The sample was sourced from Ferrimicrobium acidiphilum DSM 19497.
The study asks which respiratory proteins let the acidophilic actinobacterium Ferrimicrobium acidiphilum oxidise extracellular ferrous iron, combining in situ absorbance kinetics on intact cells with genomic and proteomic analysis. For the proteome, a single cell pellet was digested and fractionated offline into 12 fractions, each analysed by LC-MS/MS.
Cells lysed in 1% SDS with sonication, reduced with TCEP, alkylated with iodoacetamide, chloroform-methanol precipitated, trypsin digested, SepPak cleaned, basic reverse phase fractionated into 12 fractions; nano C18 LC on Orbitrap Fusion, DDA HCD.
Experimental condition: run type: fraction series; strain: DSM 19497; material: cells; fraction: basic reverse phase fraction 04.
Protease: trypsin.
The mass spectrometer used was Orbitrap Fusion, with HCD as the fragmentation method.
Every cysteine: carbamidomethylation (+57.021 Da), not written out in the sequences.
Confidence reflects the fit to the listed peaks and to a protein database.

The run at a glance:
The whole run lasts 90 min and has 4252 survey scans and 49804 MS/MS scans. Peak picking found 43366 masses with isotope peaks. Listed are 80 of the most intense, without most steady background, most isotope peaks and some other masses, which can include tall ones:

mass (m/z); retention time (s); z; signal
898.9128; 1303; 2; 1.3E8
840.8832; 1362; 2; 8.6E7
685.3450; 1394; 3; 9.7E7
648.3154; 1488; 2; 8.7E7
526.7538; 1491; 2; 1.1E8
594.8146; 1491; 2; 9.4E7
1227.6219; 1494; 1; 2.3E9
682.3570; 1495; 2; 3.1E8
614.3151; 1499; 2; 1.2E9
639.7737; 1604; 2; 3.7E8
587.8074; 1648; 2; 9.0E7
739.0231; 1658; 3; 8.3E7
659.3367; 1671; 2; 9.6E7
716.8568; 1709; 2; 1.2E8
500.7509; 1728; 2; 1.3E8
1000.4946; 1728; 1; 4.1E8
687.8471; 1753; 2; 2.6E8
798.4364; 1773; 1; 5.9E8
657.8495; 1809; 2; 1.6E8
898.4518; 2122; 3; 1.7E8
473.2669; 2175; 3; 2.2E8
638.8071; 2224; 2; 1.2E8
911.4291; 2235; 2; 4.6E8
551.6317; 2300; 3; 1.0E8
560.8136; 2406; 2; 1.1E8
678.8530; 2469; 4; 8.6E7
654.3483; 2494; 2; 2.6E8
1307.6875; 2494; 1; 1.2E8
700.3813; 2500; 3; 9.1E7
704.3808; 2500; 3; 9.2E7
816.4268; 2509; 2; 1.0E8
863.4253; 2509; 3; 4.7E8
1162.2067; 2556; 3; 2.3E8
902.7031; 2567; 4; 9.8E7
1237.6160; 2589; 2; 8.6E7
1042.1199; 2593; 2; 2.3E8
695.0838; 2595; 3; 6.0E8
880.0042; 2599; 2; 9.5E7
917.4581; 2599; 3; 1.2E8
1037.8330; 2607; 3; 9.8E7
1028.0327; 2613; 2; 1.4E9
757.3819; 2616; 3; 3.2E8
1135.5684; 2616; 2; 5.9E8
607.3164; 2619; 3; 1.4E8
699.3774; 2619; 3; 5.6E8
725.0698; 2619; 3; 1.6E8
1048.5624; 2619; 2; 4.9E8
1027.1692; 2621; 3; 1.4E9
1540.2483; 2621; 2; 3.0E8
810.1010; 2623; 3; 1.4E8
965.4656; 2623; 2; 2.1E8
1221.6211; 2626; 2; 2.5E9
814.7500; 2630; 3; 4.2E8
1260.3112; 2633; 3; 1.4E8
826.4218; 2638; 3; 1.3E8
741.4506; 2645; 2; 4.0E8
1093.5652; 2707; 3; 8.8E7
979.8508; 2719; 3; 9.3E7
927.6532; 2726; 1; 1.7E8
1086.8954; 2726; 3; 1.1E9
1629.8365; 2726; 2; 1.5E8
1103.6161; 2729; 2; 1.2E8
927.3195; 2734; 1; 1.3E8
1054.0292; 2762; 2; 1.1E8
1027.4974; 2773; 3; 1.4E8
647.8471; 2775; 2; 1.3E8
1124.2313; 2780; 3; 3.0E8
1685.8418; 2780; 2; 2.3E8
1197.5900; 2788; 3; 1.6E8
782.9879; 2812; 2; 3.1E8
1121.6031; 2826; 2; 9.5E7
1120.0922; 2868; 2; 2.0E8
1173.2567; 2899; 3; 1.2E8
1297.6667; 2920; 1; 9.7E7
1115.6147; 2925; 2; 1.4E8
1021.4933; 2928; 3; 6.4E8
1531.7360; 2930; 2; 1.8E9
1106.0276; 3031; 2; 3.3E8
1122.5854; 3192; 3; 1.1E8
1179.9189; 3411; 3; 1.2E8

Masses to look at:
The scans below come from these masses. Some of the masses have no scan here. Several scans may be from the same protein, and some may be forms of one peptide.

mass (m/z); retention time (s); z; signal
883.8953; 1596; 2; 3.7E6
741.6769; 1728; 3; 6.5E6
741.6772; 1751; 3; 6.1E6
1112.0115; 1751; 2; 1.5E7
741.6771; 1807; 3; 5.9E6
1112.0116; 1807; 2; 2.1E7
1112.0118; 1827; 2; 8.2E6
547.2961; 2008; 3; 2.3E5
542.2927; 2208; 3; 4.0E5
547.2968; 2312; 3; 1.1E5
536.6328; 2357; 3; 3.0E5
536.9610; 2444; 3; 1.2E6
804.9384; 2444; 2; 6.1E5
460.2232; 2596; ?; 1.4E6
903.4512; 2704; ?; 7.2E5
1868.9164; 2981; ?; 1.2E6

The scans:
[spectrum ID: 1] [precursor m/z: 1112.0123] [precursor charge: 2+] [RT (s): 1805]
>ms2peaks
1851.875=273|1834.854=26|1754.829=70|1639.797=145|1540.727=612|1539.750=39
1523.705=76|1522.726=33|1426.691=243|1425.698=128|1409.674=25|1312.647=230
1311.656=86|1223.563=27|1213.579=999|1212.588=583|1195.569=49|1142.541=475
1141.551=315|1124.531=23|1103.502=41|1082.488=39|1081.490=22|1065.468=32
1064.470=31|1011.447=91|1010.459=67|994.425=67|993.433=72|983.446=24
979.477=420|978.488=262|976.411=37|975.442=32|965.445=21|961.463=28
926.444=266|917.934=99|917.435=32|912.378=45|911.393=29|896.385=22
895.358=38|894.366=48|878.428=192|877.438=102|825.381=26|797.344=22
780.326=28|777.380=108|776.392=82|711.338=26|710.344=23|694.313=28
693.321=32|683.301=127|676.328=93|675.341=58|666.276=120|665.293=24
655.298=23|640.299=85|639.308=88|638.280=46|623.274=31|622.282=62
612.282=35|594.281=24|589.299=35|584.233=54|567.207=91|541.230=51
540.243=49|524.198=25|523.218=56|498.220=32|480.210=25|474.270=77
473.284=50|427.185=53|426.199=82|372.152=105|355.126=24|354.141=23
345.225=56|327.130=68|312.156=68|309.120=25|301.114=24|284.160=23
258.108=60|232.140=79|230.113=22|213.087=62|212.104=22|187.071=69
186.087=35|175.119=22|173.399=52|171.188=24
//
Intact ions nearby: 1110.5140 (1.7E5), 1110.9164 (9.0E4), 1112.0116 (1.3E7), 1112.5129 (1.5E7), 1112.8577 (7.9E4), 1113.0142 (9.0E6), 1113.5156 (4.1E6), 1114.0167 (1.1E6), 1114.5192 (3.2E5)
Peptide call: ADANPDVNNVAYTTTSN(deam)Q(deam)LGR
Confidence: 65%
Could also be: ADANPDVNN(deam)VAYTTTSN(deam)QLGR, probability 15%; ADANPDVNN(deam)VAYTTTSNQ(deam)LGR, probability 10%
The fragments leave the site open.
Protein: cytochrome-c oxidase (ctaC2, A0A0D8FR91)
Ions assigned for the leading candidate: y1 = 175.119 | int(AN) = 186.087 | b2 = 187.071 | int(NP) = 212.104 | int(PD) = 213.087 | a3 = 230.113 | y2 = 232.140 | b3 = 258.108 | int(DAN) = 301.114 | int(PDV) = 312.156 | int(NPD) = 327.130 | y3 = 345.225 | b4-H2O = 354.141 | b4-NH3 = 355.126 | b4 = 372.152 | int(NPDV) = 426.199 | y4 = 474.270 | int(PDVNN) = 540.243 | b6-NH3 = 567.207 | b6 = 584.233 | y5 = 589.299 | int(PDVNNV) = 639.308 | b7-H2O = 665.293 | b7-NH3 = 666.276 | y6 = 676.328 | b7 = 683.301 | y7 = 777.380 | b8-NH3 = 780.326 | b8 = 797.344 | y8 = 878.428 | b9-NH3 = 894.366 | b9 = 911.393 | y17-H2O^2 = 917.435 | y17-NH3^2 = 917.934 | y17^2 = 926.444 | y9-H2O = 961.463 | y9 = 979.477 | y18^2 = 983.446 | b10-NH3 = 993.433 | b10 = 1010.459 | b11-NH3 = 1064.470 | b11-NH3 13C = 1065.468 | b11 = 1081.490 | parent-NH3^2 = 1103.502 | y10-H2O = 1124.531 | y10 = 1142.541 | y11-H2O = 1195.569 | y11 = 1213.579 | y12 = 1312.647 | y13-NH3 = 1409.674 | y13 = 1426.691 | y14-H2O = 1522.726 | y14-NH3 = 1523.705 | y14 = 1540.727 | y15 = 1639.797 | y16 = 1754.829 | y17-NH3 = 1834.854 | y17 = 1851.875

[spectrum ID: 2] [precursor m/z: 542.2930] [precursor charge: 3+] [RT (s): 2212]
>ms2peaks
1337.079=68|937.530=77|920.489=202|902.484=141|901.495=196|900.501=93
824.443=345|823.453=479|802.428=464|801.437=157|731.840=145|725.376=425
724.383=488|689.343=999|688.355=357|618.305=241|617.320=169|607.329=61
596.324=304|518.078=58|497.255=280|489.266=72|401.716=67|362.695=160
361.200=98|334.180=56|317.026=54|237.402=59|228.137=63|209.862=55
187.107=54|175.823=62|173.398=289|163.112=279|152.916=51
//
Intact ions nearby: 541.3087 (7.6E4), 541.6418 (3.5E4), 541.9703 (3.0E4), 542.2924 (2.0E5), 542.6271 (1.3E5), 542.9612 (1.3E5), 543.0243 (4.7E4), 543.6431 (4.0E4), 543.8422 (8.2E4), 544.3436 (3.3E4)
Peptide call: HM(ox)LVVQVIAQ(deam)QWR
Confidence: 75%
Could also be: HM(ox)LVVQVIAQQ(deam)WR, probability 10%
The fragments leave the site open.
Protein: cytochrome-c oxidase (ctaC2, A0A0D8FR91)
Ions assigned for the leading candidate: int(VQ) = 228.137 | y2 = 361.200 | b6^2 = 362.695 | y6^2 = 401.716 | y3 = 489.266 | b4 = 497.255 | b5 = 596.324 | y4 = 618.305 | y5 = 689.343 | b6 = 724.383 | y6 = 802.428 | b7 = 823.453 | y7 = 901.495

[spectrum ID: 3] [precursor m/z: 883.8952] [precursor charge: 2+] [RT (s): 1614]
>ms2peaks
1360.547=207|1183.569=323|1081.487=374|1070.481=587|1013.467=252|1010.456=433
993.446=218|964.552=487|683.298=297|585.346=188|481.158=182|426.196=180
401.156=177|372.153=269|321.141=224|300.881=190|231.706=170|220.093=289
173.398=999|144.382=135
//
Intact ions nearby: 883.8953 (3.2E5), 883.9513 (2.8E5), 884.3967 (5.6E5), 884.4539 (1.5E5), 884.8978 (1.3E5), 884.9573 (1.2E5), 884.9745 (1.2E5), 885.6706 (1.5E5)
Peptide call: ADANPDVNNVAYTTTSN
Confidence: 90%
Protein: cytochrome-c oxidase (ctaC2, A0A0D8FR91)
Ions assigned: y2 = 220.093 | y3 = 321.141 | b4 = 372.153 | int(NPDV) = 426.196 | b7 = 683.298 | b10-NH3 = 993.446 | b10 = 1010.456 | b11 = 1081.487 | y11 = 1183.569

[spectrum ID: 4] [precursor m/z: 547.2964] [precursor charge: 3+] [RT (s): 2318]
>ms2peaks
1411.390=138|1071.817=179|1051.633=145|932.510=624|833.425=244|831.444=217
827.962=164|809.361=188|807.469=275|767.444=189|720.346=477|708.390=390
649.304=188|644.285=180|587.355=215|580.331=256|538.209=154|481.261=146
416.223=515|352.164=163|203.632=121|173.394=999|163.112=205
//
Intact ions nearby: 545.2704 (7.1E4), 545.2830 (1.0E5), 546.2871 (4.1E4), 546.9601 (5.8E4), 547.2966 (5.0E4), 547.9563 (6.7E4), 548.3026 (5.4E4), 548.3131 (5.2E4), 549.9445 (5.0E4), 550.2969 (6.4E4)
Peptide call: HMLVVQVIAQQW(diox)R
Confidence: 85%
Protein: cytochrome-c oxidase (ctaC2, A0A0D8FR91)
Ions assigned: y5-NH3^2 = 352.164 | b4 = 481.261 | b5 = 580.331 | y4 = 649.304 | b6 = 708.390 | y5 = 720.346 | b7 = 807.469 | y6 = 833.425 | y7 = 932.510

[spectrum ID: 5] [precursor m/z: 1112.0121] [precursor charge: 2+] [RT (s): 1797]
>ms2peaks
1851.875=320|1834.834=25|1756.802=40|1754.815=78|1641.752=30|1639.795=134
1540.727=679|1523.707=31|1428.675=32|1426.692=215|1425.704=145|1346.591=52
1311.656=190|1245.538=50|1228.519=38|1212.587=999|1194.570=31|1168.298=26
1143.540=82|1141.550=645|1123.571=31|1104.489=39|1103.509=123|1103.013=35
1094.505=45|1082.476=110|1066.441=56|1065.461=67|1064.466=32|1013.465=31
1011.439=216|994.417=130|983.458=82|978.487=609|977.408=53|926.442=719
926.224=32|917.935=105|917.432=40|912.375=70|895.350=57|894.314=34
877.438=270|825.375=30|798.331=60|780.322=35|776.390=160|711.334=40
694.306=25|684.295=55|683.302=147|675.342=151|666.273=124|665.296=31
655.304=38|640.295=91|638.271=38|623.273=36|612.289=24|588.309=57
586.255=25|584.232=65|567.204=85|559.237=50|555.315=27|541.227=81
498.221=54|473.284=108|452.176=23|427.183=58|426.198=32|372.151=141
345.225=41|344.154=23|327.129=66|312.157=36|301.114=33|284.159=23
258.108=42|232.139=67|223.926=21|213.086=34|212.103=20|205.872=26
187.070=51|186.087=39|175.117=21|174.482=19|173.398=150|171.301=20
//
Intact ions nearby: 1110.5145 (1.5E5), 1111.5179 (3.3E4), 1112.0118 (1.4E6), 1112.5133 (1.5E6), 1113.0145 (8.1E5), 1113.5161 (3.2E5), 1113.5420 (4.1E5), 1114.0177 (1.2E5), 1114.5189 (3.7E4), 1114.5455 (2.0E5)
Against scan 3, this peptide measures about 456.23 Da heavier. The peaks in common include scan 3's b4 and b7. Moved by the same mass: that scan's y11 to 1639.795 (y15 here).
Peptide call: ADANPDVN(deam)NVAYTTTSN(deam)QLGR
Confidence: 95%
Protein: cytochrome-c oxidase (ctaC2, A0A0D8FR91)
Ions assigned: y1 = 175.117 | int(AN) = 186.087 | b2 = 187.070 | int(NP) = 212.103 | int(PD) = 213.086 | y2 = 232.139 | b3 = 258.108 | int(DAN) = 301.114 | int(PDV) = 312.157 | int(NPD) = 327.129 | a4 = 344.154 | y3 = 345.225 | b4 = 372.151 | int(NPDV) = 426.198 | int(PDVN(deam)) = 427.183 | b5-NH3 = 452.176 | y4 = 473.284 | int(PDVN(deam)N) = 541.227 | b6-NH3 = 567.204 | b6 = 584.232 | y5 = 588.309 | int(PDVN(deam)NV) = 640.295 | a7 = 655.304 | b7-H2O = 665.296 | b7-NH3 = 666.273 | y6 = 675.342 | b7 = 683.302 | y7 = 776.390 | b8-H2O = 780.322 | b8 = 798.331 | y8 = 877.438 | b9-NH3 = 895.350 | b9 = 912.375 | y17-H2O^2 = 917.432 | y17-NH3^2 = 917.935 | y17^2 = 926.442 | y9 = 978.487 | y18^2 = 983.458 | b10-NH3 = 994.417 | b10 = 1011.439 | b11-H2O = 1064.466 | b11-NH3 = 1065.461 | b11 = 1082.476 | parent-H2O^2 = 1103.013 | parent-NH3^2 = 1103.509 | y10 = 1141.550 | y11-H2O = 1194.570 | y11 = 1212.587 | b12-NH3 = 1228.519 | b12 = 1245.538 | y12 = 1311.656 | b13 = 1346.591 | y13 = 1425.704 | y14-NH3 = 1523.707 | y14 = 1540.727 | y15 = 1639.795 | y16 = 1754.815 | y17-NH3 = 1834.834 | y17 = 1851.875

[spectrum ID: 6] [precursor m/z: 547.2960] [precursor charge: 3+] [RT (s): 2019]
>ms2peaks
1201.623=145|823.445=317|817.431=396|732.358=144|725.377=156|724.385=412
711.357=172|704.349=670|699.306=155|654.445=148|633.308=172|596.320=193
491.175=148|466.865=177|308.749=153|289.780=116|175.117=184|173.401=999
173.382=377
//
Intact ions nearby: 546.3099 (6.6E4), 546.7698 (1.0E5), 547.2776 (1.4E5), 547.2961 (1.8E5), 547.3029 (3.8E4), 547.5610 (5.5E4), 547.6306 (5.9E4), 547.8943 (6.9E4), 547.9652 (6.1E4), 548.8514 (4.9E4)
Peptide call: HM(ox)LVVQVIAQQW(ox)R
Confidence: 70%
Protein: cytochrome-c oxidase (ctaC2, A0A0D8FR91), if the peptide is right
Ions assigned: y1 = 175.117 | b5 = 596.320 | y4 = 633.308 | y5 = 704.349 | b6 = 724.385 | y6 = 817.431 | b7 = 823.445

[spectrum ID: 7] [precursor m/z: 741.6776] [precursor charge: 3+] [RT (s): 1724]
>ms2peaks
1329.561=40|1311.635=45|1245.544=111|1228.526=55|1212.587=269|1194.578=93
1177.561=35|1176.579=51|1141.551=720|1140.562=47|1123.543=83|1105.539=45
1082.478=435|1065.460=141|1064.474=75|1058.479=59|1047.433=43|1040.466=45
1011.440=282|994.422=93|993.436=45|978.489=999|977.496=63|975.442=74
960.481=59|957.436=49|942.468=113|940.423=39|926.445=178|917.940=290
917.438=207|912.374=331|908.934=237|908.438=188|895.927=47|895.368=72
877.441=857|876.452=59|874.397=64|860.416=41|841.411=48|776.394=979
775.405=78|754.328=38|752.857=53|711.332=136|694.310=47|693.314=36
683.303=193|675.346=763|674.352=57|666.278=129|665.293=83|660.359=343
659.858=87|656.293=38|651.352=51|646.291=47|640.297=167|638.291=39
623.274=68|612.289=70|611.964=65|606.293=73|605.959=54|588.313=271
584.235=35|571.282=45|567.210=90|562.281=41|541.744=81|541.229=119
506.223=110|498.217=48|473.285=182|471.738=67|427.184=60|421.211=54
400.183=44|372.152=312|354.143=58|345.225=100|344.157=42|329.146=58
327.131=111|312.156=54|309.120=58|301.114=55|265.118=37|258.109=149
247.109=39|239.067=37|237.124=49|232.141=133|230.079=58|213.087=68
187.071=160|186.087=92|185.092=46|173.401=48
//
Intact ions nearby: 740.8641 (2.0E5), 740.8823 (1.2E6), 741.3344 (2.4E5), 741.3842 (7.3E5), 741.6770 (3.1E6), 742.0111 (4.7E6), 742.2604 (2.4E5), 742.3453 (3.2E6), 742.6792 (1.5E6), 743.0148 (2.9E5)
The same neutral mass as scan 5, in a different charge state. Shared peaks include that scan's y5, y6, y7, y8, y9, y10, y11 and y17^2.
Peptide call: ADANPDVN(deam)NVAYTTTSN(deam)QLGR
Confidence: 55%
Could also be: ADANPDVNN(deam)VAYTTTSN(deam)QLGR, probability 40%
The fragments leave the site open.
Protein: cytochrome-c oxidase (ctaC2, A0A0D8FR91)
Ions assigned for the leading candidate: int(PD-CO) = 185.092 | int(AN) = 186.087 | b2 = 187.071 | int(PD) = 213.087 | int(N(deam)N) = 230.079 | y2 = 232.141 | int(YT-CO) = 237.124 | int(YT-H2O) = 247.109 | b3 = 258.109 | int(YT) = 265.118 | int(DAN) = 301.114 | int(PDV) = 312.156 | int(NPD) = 327.131 | int(VN(deam)N) = 329.146 | a4 = 344.157 | y3 = 345.225 | b4-H2O = 354.143 | b4 = 372.152 | int(N(deam)NVA) = 400.183 | int(PDVN(deam)) = 427.184 | y4 = 473.285 | int(PDVN(deam)N) = 541.229 | b6-NH3 = 567.210 | y10^2 = 571.282 | b6 = 584.235 | y5 = 588.313 | int(PDVN(deam)NV) = 640.297 | b7-H2O = 665.293 | b7-NH3 = 666.278 | y6 = 675.346 | b7 = 683.303 | y7 = 776.394 | y8-NH3 = 860.416 | y8 = 877.441 | b9 = 912.374 | y17-H2O^2 = 917.438 | y17-H2O^2 13C = 917.940 | y17^2 = 926.445 | y9-H2O = 960.481 | y9 = 978.489 | b10-H2O = 993.436 | b10-NH3 = 994.422 | b10 = 1011.440 | b11-H2O = 1064.474 | b11-NH3 = 1065.460 | b11 = 1082.478 | y10-H2O = 1123.543 | y10 = 1141.551 | y11-H2O = 1194.578 | y11 = 1212.587 | b12-NH3 = 1228.526 | b12 = 1245.544 | b13-NH3 = 1329.561

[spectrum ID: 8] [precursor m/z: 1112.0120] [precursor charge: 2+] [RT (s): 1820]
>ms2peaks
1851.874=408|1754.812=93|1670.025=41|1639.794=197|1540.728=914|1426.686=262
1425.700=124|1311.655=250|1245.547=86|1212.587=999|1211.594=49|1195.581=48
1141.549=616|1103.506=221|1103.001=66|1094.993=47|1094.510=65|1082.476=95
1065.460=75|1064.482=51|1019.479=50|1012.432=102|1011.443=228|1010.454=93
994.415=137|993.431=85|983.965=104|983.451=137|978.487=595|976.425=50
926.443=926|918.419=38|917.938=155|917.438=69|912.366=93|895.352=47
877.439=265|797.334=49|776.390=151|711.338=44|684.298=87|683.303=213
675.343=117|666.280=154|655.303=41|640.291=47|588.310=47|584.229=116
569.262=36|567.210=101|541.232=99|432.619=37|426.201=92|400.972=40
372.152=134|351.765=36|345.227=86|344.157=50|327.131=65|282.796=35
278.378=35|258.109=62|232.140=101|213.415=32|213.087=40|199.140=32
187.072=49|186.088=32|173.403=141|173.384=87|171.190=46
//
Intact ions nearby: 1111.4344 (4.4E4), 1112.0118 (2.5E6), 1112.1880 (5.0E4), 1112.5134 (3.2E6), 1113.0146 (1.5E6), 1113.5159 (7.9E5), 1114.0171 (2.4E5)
Peptide call: ADANPDVN(deam)NVAYTTTSNQ(deam)LGR
Confidence: 35%
Could also be: ADANPDVNN(deam)VAYTTTSNQ(deam)LGR, probability 30%; ADANPDVN(deam)NVAYTTTSN(deam)QLGR, probability 15%; ADANPDVNN(deam)VAYTTTSN(deam)QLGR, probability 15%
The fragments leave the site open.
Protein: cytochrome-c oxidase (ctaC2, A0A0D8FR91)
Ions assigned for the leading candidate: int(AN) = 186.088 | b2 = 187.072 | int(PD) = 213.087 | y2 = 232.140 | b3 = 258.109 | int(NPD) = 327.131 | a4 = 344.157 | y3 = 345.227 | b4 = 372.152 | int(NPDV) = 426.201 | b6-NH3 = 567.210 | b6 = 584.229 | y5 = 588.310 | int(PDVN(deam)NV) = 640.291 | a7 = 655.303 | b7-NH3 = 666.280 | y6 = 675.343 | b7 = 683.303 | y7 = 776.390 | y8 = 877.439 | b9-NH3 = 895.352 | b9 = 912.366 | y17-H2O^2 = 917.438 | y17^2 = 926.443 | y9 = 978.487 | a10 = 983.451 | b10-H2O = 993.431 | b10-NH3 = 994.415 | b10 = 1011.443 | b11-NH3 = 1065.460 | b11 = 1082.476 | parent-H2O^2 = 1103.001 | parent-NH3^2 = 1103.506 | y10 = 1141.549 | y11 = 1212.587 | b12 = 1245.547 | y12 = 1311.655 | y13 = 1425.700 | y14 = 1540.728 | y15 = 1639.794 | y16 = 1754.812 | y17 = 1851.874

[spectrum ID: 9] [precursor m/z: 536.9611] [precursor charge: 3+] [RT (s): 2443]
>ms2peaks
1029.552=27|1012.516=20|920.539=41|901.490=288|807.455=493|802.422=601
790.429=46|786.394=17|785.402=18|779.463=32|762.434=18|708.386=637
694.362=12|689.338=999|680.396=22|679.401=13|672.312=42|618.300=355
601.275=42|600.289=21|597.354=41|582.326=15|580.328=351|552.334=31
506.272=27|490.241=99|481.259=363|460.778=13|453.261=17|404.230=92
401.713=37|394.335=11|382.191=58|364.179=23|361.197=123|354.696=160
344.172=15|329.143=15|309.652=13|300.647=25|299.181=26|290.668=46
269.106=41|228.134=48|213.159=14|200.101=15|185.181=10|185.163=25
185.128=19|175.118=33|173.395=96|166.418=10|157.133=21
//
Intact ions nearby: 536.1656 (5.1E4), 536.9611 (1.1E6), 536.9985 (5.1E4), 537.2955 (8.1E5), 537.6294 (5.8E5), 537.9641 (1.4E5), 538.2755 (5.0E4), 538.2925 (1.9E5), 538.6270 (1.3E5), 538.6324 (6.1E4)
Compared with scan 4, this peptide measures about 31.01 Da lighter. Recurring here: that scan's b4, b5, b6 and b7. Shifted by that mass: that scan's y4 to 618.300, y5 to 689.338, y6 to 802.422, y7 to 901.490.
Peptide call: HMLVVQVIAQQ(deam)WR
Confidence: 99%
Protein: cytochrome-c oxidase (ctaC2, A0A0D8FR91)
Ions assigned: int(IA-CO) = 157.133 | y1 = 175.118 | int(IA) = 185.128 | int(LV-CO) = 185.163 | int(AQ) = 200.101 | int(LV) = 213.159 | int(VQ) = 228.134 | b2 = 269.106 | b5^2 = 290.668 | y4^2 = 309.652 | int(AQQ(deam)) = 329.143 | y2-NH3 = 344.172 | b6^2 = 354.696 | y2 = 361.197 | b3-H2O = 364.179 | b3 = 382.191 | y6^2 = 401.713 | b7^2 = 404.230 | a4 = 453.261 | b8^2 = 460.778 | b4 = 481.259 | y3 = 490.241 | a5 = 552.334 | b5 = 580.328 | y4-H2O = 600.289 | y4-NH3 = 601.275 | y4 = 618.300 | y5-NH3 = 672.312 | a6 = 680.396 | y5 = 689.338 | b6 = 708.386 | a7 = 779.463 | y6-NH3 = 785.402 | b7-NH3 = 790.429 | y6 = 802.422 | b7 = 807.455 | y7 = 901.490 | b8 = 920.539 | y8-NH3 = 1012.516 | y8 = 1029.552

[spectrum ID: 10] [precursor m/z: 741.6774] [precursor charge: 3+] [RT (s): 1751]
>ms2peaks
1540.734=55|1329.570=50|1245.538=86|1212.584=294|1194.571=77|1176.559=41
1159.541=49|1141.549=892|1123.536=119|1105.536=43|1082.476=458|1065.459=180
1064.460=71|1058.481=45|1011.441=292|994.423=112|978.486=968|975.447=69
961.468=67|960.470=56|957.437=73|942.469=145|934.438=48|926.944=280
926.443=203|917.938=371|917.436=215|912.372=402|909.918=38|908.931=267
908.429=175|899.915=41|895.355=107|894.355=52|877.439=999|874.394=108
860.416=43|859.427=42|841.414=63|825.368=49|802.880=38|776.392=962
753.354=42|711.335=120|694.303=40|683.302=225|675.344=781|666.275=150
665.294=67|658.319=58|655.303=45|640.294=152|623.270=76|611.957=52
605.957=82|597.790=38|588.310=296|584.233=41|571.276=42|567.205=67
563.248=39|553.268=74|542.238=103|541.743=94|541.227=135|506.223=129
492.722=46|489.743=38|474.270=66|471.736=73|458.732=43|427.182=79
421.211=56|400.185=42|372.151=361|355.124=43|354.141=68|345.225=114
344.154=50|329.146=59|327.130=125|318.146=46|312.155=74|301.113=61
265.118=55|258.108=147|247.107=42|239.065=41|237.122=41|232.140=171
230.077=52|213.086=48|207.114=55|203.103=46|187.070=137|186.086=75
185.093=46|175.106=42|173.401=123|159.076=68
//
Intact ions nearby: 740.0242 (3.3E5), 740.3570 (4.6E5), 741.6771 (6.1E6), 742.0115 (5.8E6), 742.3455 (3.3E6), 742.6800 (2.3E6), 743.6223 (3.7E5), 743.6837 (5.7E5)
The same neutral mass as scan 5, at another charge. A modification may sit on another residue here, which would move the fragments between the two sites. Shared peaks include scan 5's y6, y7, y8, y9, y10, y11, y14 and y17^2.
Peptide call: ADANPDVN(deam)NVAYTTTSNQ(deam)LGR
Confidence: 55%
Could also be: ADANPDVNN(deam)VAYTTTSNQ(deam)LGR, probability 40%
The fragments leave the site open.
Protein: cytochrome-c oxidase (ctaC2, A0A0D8FR91)
Ions assigned for the leading candidate: a2 = 159.076 | int(TT-CO) = 175.106 | int(PD-CO) = 185.093 | int(AN) = 186.086 | b2 = 187.070 | int(TT) = 203.103 | int(PD) = 213.086 | int(N(deam)N) = 230.077 | y2 = 232.140 | int(YT-CO) = 237.122 | int(YT-H2O) = 247.107 | b3 = 258.108 | int(YT) = 265.118 | int(DAN) = 301.113 | int(PDV) = 312.155 | int(NPD) = 327.130 | int(VN(deam)N) = 329.146 | y3 = 345.225 | b4-H2O = 354.141 | b4-NH3 = 355.124 | b4 = 372.151 | int(N(deam)NVA) = 400.185 | int(PDVN(deam)) = 427.182 | y4 = 474.270 | y9^2 = 489.743 | int(PDVN(deam)N) = 541.227 | b6-NH3 = 567.205 | y10^2 = 571.276 | b6 = 584.233 | y5 = 588.310 | y11-H2O^2 = 597.790 | int(PDVN(deam)NV) = 640.294 | a7 = 655.303 | y6-NH3 = 658.319 | b7-H2O = 665.294 | b7-NH3 = 666.275 | y6 = 675.344 | b7 = 683.302 | y7 = 776.392 | y8-H2O = 859.427 | y8-NH3 = 860.416 | y8 = 877.439 | b9-H2O = 894.355 | b9-NH3 = 895.355 | b9 = 912.372 | y17-H2O^2 = 917.436 | y17-NH3^2 = 917.938 | y17^2 = 926.443 | y17^2 13C = 926.944 | y9-H2O = 960.470 | y9-NH3 = 961.468 | y9 = 978.486 | b10-NH3 = 994.423 | b10 = 1011.441 | b11-H2O = 1064.460 | b11-NH3 = 1065.459 | b11 = 1082.476 | y10-H2O = 1123.536 | y10 = 1141.549 | y11-H2O = 1194.571 | y11 = 1212.584 | b12 = 1245.538 | b13-NH3 = 1329.570 | y14 = 1540.734

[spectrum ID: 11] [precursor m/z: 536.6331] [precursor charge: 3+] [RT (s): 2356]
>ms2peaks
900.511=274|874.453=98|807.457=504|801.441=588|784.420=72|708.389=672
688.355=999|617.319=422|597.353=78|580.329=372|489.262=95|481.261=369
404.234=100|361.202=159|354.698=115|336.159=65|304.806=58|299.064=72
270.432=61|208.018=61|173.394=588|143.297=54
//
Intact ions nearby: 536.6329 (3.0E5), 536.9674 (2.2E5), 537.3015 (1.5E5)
Relative to scan 9, the neutral mass is about 0.98 Da lighter. The peaks in common include scan 9's b4, b5, b6, b6^2, b7, b7^2 and y2. Shifted by that mass: scan 9's y3 to 489.262, y4 to 617.319, y5 to 688.355, y6 to 801.441, y7 to 900.511.
Peptide call: HMLVVQVIAQQWR
Confidence: 99%
Protein: cytochrome-c oxidase (ctaC2, A0A0D8FR91)
Ions assigned: b6^2 = 354.698 | y2 = 361.202 | b7^2 = 404.234 | b4 = 481.261 | y3 = 489.262 | b5 = 580.329 | y4 = 617.319 | y5 = 688.355 | b6 = 708.389 | y6-NH3 = 784.420 | y6 = 801.441 | b7 = 807.457 | y7 = 900.511

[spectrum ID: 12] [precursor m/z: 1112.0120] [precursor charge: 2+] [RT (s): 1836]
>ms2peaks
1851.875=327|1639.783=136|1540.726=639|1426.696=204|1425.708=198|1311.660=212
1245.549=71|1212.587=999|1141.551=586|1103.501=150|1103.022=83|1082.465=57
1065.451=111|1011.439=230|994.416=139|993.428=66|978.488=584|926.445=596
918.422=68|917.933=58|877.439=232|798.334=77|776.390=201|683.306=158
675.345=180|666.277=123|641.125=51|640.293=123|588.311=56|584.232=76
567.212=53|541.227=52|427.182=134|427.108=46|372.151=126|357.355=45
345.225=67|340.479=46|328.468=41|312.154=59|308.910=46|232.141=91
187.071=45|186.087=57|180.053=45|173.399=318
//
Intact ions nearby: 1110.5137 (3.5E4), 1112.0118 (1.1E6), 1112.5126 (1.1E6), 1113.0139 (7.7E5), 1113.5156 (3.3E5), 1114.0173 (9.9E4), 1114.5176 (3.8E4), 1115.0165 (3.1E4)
The same precursor as scan 5. A modification may sit on another residue here, which would move the fragments between the two sites. Recurring here: scan 5's y10, y11, y12, y13, y14, y15, y17 and y17^2.
Peptide call: ADANPDVN(deam)NVAYTTTSNQ(deam)LGR
Confidence: 65%
Could also be: ADANPDVN(deam)NVAYTTTSN(deam)QLGR, probability 30%
The fragments leave the site open.
Protein: cytochrome-c oxidase (ctaC2, A0A0D8FR91)
Ions assigned for the leading candidate: int(AN) = 186.087 | b2 = 187.071 | y2 = 232.141 | int(PDV) = 312.154 | y3 = 345.225 | b4 = 372.151 | int(PDVN(deam)) = 427.182 | int(PDVN(deam)N) = 541.227 | b6-NH3 = 567.212 | b6 = 584.232 | y5 = 588.311 | int(PDVN(deam)NV) = 640.293 | b7-NH3 = 666.277 | y6 = 675.345 | b7 = 683.306 | y7 = 776.390 | b8 = 798.334 | y8 = 877.439 | y17-NH3^2 = 917.933 | y17^2 = 926.445 | y9 = 978.488 | b10-H2O = 993.428 | b10-NH3 = 994.416 | b10 = 1011.439 | b11-NH3 = 1065.451 | b11 = 1082.465 | parent-NH3^2 = 1103.501 | y10 = 1141.551 | y11 = 1212.587 | b12 = 1245.549 | y12 = 1311.660 | y13 = 1425.708 | y14 = 1540.726 | y15 = 1639.783 | y17 = 1851.875

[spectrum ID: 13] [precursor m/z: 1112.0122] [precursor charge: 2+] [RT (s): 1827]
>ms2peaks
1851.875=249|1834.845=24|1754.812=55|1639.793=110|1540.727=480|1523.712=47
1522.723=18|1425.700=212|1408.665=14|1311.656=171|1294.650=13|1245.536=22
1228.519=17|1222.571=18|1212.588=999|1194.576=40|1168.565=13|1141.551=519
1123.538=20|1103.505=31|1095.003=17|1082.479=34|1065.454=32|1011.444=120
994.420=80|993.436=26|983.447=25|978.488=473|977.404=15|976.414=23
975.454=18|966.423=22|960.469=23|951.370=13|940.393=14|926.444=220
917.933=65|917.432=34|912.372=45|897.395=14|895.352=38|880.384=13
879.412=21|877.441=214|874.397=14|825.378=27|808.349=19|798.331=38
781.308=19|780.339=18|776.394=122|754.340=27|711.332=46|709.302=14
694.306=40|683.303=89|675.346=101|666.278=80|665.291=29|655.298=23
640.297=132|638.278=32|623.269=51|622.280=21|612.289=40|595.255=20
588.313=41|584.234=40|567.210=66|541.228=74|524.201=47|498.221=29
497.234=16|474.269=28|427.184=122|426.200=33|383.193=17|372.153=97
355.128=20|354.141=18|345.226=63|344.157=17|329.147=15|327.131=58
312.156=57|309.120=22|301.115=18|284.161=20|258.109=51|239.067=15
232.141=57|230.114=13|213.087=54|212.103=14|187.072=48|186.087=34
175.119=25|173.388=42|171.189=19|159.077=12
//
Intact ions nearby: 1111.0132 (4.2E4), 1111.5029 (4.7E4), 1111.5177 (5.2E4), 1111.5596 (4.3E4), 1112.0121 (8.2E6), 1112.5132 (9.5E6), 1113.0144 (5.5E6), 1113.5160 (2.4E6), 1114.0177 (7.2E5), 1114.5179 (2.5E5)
The same precursor as scan 5. A modification may sit on another residue here, which would move the fragments between the two sites. Shared peaks include scan 5's y11, y12, y13, y14, y15, y16, y17 and y17^2.
Peptide call: ADANPDVN(deam)NVAYTTTSNQ(deam)LGR
Confidence: 95%
Protein: cytochrome-c oxidase (ctaC2, A0A0D8FR91)
Ions assigned: a2 = 159.077 | y1 = 175.119 | int(AN) = 186.087 | b2 = 187.072 | int(NP) = 212.103 | int(PD) = 213.087 | a3 = 230.114 | y2 = 232.141 | b3 = 258.109 | int(DAN) = 301.115 | int(PDV) = 312.156 | int(NPD) = 327.131 | int(VN(deam)N) = 329.147 | a4 = 344.157 | y3 = 345.226 | b4-H2O = 354.141 | b4-NH3 = 355.128 | b4 = 372.153 | int(NPDV) = 426.200 | int(PDVN(deam)) = 427.184 | y4 = 474.269 | int(PDVN(deam)N) = 541.228 | b6-NH3 = 567.210 | b6 = 584.234 | y5 = 588.313 | int(PDVN(deam)NV) = 640.297 | b7-H2O = 665.291 | b7-NH3 = 666.278 | y6 = 675.346 | b7 = 683.303 | y7 = 776.394 | b8-NH3 = 781.308 | b8 = 798.331 | y8 = 877.441 | b9-NH3 = 895.352 | b9 = 912.372 | y17-H2O^2 = 917.432 | y17-NH3^2 = 917.933 | y17^2 = 926.444 | y9-H2O = 960.469 | y9 = 978.488 | a10 = 983.447 | b10-H2O = 993.436 | b10-NH3 = 994.420 | b10 = 1011.444 | b11-NH3 = 1065.454 | b11 = 1082.479 | parent-NH3^2 = 1103.505 | y10-H2O = 1123.538 | y10 = 1141.551 | y11-H2O = 1194.576 | y11 = 1212.588 | b12-NH3 = 1228.519 | b12 = 1245.536 | y12 = 1311.656 | y13-NH3 = 1408.665 | y13 = 1425.700 | y14-H2O = 1522.723 | y14-NH3 = 1523.712 | y14 = 1540.727 | y15 = 1639.793 | y16 = 1754.812 | y17-NH3 = 1834.845 | y17 = 1851.875

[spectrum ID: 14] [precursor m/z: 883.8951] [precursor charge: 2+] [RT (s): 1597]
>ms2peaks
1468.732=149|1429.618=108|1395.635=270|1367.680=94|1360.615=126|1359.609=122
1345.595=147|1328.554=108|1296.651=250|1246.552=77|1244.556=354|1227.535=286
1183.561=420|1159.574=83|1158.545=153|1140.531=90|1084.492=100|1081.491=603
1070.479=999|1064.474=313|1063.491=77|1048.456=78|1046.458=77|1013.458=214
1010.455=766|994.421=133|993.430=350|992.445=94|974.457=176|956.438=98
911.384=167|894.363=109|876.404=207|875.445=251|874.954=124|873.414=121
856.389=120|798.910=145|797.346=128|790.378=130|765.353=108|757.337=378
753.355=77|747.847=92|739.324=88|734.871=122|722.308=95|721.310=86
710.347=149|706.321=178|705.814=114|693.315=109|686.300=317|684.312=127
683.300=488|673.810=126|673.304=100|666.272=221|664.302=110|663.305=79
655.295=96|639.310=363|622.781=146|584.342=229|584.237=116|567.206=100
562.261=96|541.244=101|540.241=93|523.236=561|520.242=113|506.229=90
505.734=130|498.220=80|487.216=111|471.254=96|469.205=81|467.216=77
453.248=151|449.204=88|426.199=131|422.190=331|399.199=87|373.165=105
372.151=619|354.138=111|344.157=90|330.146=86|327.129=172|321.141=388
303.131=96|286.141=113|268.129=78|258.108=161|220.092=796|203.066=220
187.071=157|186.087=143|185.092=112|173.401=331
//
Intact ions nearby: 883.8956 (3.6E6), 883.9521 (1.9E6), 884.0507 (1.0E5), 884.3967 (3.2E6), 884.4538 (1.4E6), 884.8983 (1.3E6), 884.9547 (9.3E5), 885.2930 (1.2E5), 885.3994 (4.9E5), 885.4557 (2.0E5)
The same precursor as scan 3 and at about the same time. Shared peaks include scan 3's b4, b7, b10, b11, y2, y3 and y11.
Peptide call: ADANPDVNNVAYTTTSN
Confidence: 99%
Protein: cytochrome-c oxidase (ctaC2, A0A0D8FR91)
Ions assigned: int(AN) = 186.087 | b2 = 187.071 | y2-NH3 = 203.066 | y2 = 220.092 | b3 = 258.108 | y3-H2O = 303.131 | y3 = 321.141 | int(NPD) = 327.129 | a4 = 344.157 | b4-H2O = 354.138 | b4 = 372.151 | int(NNVA) = 399.199 | y4 = 422.190 | int(NPDV) = 426.199 | int(YTTT) = 467.216 | b5 = 469.205 | y5 = 523.236 | int(PDVNN) = 540.241 | b6-NH3 = 567.206 | b6 = 584.237 | int(PDVNNV) = 639.310 | b7-NH3 = 666.272 | b7 = 683.300 | y6 = 686.300 | y7-H2O = 739.324 | y7 = 757.337 | b8 = 797.346 | b9-NH3 = 894.363 | b9 = 911.384 | b10-H2O = 992.445 | b10-NH3 = 993.430 | b10 = 1010.455 | b11-NH3 = 1064.474 | b11 = 1081.491 | y10 = 1084.492 | y11 = 1183.561 | b12-NH3 = 1227.535 | b12 = 1244.556 | b13 = 1345.595 | y13 = 1395.635 | b14-NH3 = 1429.618

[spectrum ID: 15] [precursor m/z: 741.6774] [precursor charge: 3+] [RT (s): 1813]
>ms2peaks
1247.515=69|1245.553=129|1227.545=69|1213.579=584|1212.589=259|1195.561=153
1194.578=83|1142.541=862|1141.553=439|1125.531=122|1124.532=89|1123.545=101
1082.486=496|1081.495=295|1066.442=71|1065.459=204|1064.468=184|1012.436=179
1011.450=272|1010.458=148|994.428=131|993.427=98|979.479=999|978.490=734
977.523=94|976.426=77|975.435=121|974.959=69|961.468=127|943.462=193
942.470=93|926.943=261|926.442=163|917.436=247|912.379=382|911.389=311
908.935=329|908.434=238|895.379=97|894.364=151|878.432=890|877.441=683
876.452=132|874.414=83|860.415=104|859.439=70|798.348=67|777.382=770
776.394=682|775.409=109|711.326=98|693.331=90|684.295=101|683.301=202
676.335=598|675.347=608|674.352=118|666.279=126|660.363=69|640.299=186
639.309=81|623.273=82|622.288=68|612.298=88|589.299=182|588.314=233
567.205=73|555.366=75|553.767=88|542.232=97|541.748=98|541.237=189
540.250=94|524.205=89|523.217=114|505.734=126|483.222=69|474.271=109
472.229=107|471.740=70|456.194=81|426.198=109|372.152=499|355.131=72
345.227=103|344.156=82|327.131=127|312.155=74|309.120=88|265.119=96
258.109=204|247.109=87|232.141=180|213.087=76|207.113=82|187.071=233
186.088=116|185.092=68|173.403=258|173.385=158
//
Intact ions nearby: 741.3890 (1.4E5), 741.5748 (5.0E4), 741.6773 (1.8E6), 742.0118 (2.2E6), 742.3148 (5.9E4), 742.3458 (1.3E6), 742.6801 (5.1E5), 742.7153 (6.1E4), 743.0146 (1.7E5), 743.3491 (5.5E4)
Peptide call: ADANPDVN(deam)NVAYTTTSNQ(deam)LGR
Confidence: 15%
Could also be: ADANPDVNN(deam)VAYTTTSNQ(deam)LGR, probability 15%; ADANPDVNNVAYTTTSN(deam)Q(deam)LGR, probability 5%
The fragments leave the site open.
Protein: cytochrome-c oxidase (ctaC2, A0A0D8FR91), if the peptide is right
Ions assigned for the leading candidate: int(PD-CO) = 185.092 | int(AN) = 186.088 | b2 = 187.071 | int(PD) = 213.087 | y2 = 232.141 | int(YT-H2O) = 247.109 | b3 = 258.109 | int(YT) = 265.119 | int(PDV) = 312.155 | int(NPD) = 327.131 | a4 = 344.156 | y3 = 345.227 | b4-NH3 = 355.131 | b4 = 372.152 | int(NPDV) = 426.198 | y4 = 474.271 | b6-NH3 = 567.205 | y5 = 588.314 | int(PDVN(deam)NV) = 640.299 | b7-NH3 = 666.279 | y6 = 675.347 | b7 = 683.301 | y7 = 776.394 | y8-H2O = 859.439 | y8-NH3 = 860.415 | y8 = 877.441 | b9-H2O = 894.364 | b9 = 912.379 | y17-H2O^2 = 917.436 | y17^2 = 926.442 | y17^2 13C = 926.943 | y9-NH3 = 961.468 | y18-NH3^2 = 974.959 | y9 = 978.490 | b10-H2O = 993.427 | b10-NH3 = 994.428 | y19-NH3^2 = 1010.458 | b10 = 1011.450 | b11-H2O = 1064.468 | b11-NH3 = 1065.459 | b11 = 1082.486 | y10-H2O = 1123.545 | y10-NH3 = 1124.532 | y10-NH3 13C = 1125.531 | y10 = 1141.553 | y11-H2O = 1194.578 | y11-NH3 = 1195.561 | y11 = 1212.589 | b12-H2O = 1227.545 | b12 = 1245.553

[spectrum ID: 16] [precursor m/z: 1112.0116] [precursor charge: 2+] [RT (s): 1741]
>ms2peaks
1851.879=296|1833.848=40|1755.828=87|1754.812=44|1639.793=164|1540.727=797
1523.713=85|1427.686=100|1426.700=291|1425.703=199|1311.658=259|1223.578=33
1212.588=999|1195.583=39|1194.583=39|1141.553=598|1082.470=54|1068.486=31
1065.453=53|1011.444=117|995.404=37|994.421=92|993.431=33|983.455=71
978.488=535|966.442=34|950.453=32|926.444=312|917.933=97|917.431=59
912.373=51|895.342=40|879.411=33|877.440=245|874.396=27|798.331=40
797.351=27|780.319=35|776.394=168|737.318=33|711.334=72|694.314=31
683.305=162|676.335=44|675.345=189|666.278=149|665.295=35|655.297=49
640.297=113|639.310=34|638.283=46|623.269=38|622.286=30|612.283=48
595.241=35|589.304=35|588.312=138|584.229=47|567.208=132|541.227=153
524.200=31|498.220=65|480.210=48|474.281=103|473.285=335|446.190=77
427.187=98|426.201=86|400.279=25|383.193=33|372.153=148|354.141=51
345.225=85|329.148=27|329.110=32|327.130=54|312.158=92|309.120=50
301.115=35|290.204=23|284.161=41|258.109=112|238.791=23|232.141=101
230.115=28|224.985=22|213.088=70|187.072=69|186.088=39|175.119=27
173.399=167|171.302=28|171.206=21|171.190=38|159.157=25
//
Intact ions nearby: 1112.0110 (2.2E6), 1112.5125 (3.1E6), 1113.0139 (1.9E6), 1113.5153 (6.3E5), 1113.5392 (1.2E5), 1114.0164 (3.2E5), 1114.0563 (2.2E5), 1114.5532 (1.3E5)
Same precursor as scan 5. Shared peaks include scan 5's y12, y13, y14, y15, y16, y17, y17^2 and y18^2.
Peptide call: ADANPDVN(deam)NVAYTTTSN(deam)QLGR
Confidence: 90%
Could also be: ADANPDVNN(deam)VAYTTTSN(deam)QLGR, probability 5%
The fragments leave the site open.
Protein: cytochrome-c oxidase (ctaC2, A0A0D8FR91)
Ions assigned for the leading candidate: y1 = 175.119 | int(AN) = 186.088 | b2 = 187.072 | int(PD) = 213.088 | a3 = 230.115 | y2 = 232.141 | b3 = 258.109 | int(DAN) = 301.115 | int(PDV) = 312.158 | int(NPD) = 327.130 | int(VN(deam)N) = 329.148 | y3 = 345.225 | b4-H2O = 354.141 | b4 = 372.153 | int(NPDV) = 426.201 | int(PDVN(deam)) = 427.187 | y4 = 473.285 | int(PDVN(deam)N) = 541.227 | b6-NH3 = 567.208 | b6 = 584.229 | y5 = 588.312 | int(PDVN(deam)NV) = 640.297 | b7-H2O = 665.295 | b7-NH3 = 666.278 | y6 = 675.345 | b7 = 683.305 | y7 = 776.394 | b8-H2O = 780.319 | b8 = 798.331 | y8 = 877.440 | b9-NH3 = 895.342 | b9 = 912.373 | y17-H2O^2 = 917.431 | y17-NH3^2 = 917.933 | y17^2 = 926.444 | y9 = 978.488 | y18^2 = 983.455 | b10-H2O = 993.431 | b10-NH3 = 994.421 | b10 = 1011.444 | b11-NH3 = 1065.453 | b11 = 1082.470 | y10 = 1141.553 | y11-H2O = 1194.583 | y11-H2O 13C = 1195.583 | y11 = 1212.588 | y12 = 1311.658 | y13 = 1425.703 | y13 13C = 1426.700 | y14-NH3 = 1523.713 | y14 = 1540.727 | y15 = 1639.793 | y16 = 1754.812 | y16 13C = 1755.828 | y17 = 1851.879

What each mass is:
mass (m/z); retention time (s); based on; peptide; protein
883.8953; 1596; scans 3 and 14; ADANPDVNNVAYTTTSN; ctaC2
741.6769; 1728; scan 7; ADANPDVN(deam)NVAYTTTSN(deam)QLGR (site uncertain); ctaC2
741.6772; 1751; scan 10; ADANPDVN(deam)NVAYTTTSNQ(deam)LGR (site uncertain); ctaC2
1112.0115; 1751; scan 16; ADANPDVN(deam)NVAYTTTSN(deam)QLGR (site uncertain); ctaC2
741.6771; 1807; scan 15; ADANPDVN(deam)NVAYTTTSNQ(deam)LGR (only a guess); ctaC2, if the peptide is right
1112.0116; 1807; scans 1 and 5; ADANPDVN(deam)NVAYTTTSN(deam)QLGR; ctaC2
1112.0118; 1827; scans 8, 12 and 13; ADANPDVN(deam)NVAYTTTSNQ(deam)LGR; ctaC2
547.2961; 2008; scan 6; HM(ox)LVVQVIAQQW(ox)R (uncertain); ctaC2, if the peptide is right
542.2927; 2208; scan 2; HM(ox)LVVQVIAQ(deam)QWR (site uncertain); ctaC2
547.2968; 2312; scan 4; HMLVVQVIAQQW(diox)R; ctaC2
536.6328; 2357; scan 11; HMLVVQVIAQQWR; ctaC2
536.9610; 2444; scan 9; HMLVVQVIAQQ(deam)WR; ctaC2
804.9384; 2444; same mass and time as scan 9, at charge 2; HMLVVQVIAQQ(deam)WR; ctaC2
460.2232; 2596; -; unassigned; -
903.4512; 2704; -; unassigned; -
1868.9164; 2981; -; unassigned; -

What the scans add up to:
- Scans 1, 2, 3, 4, 5, 7, 8, 9, 10, 11, 12, 13, 14 and 16: 3 peptides of cytochrome-c oxidase (ctaC2, A0A0D8FR91). These scans cover residues 150-162 and 208-228 of its 305 residues. Scans 6 and 15 may belong here too.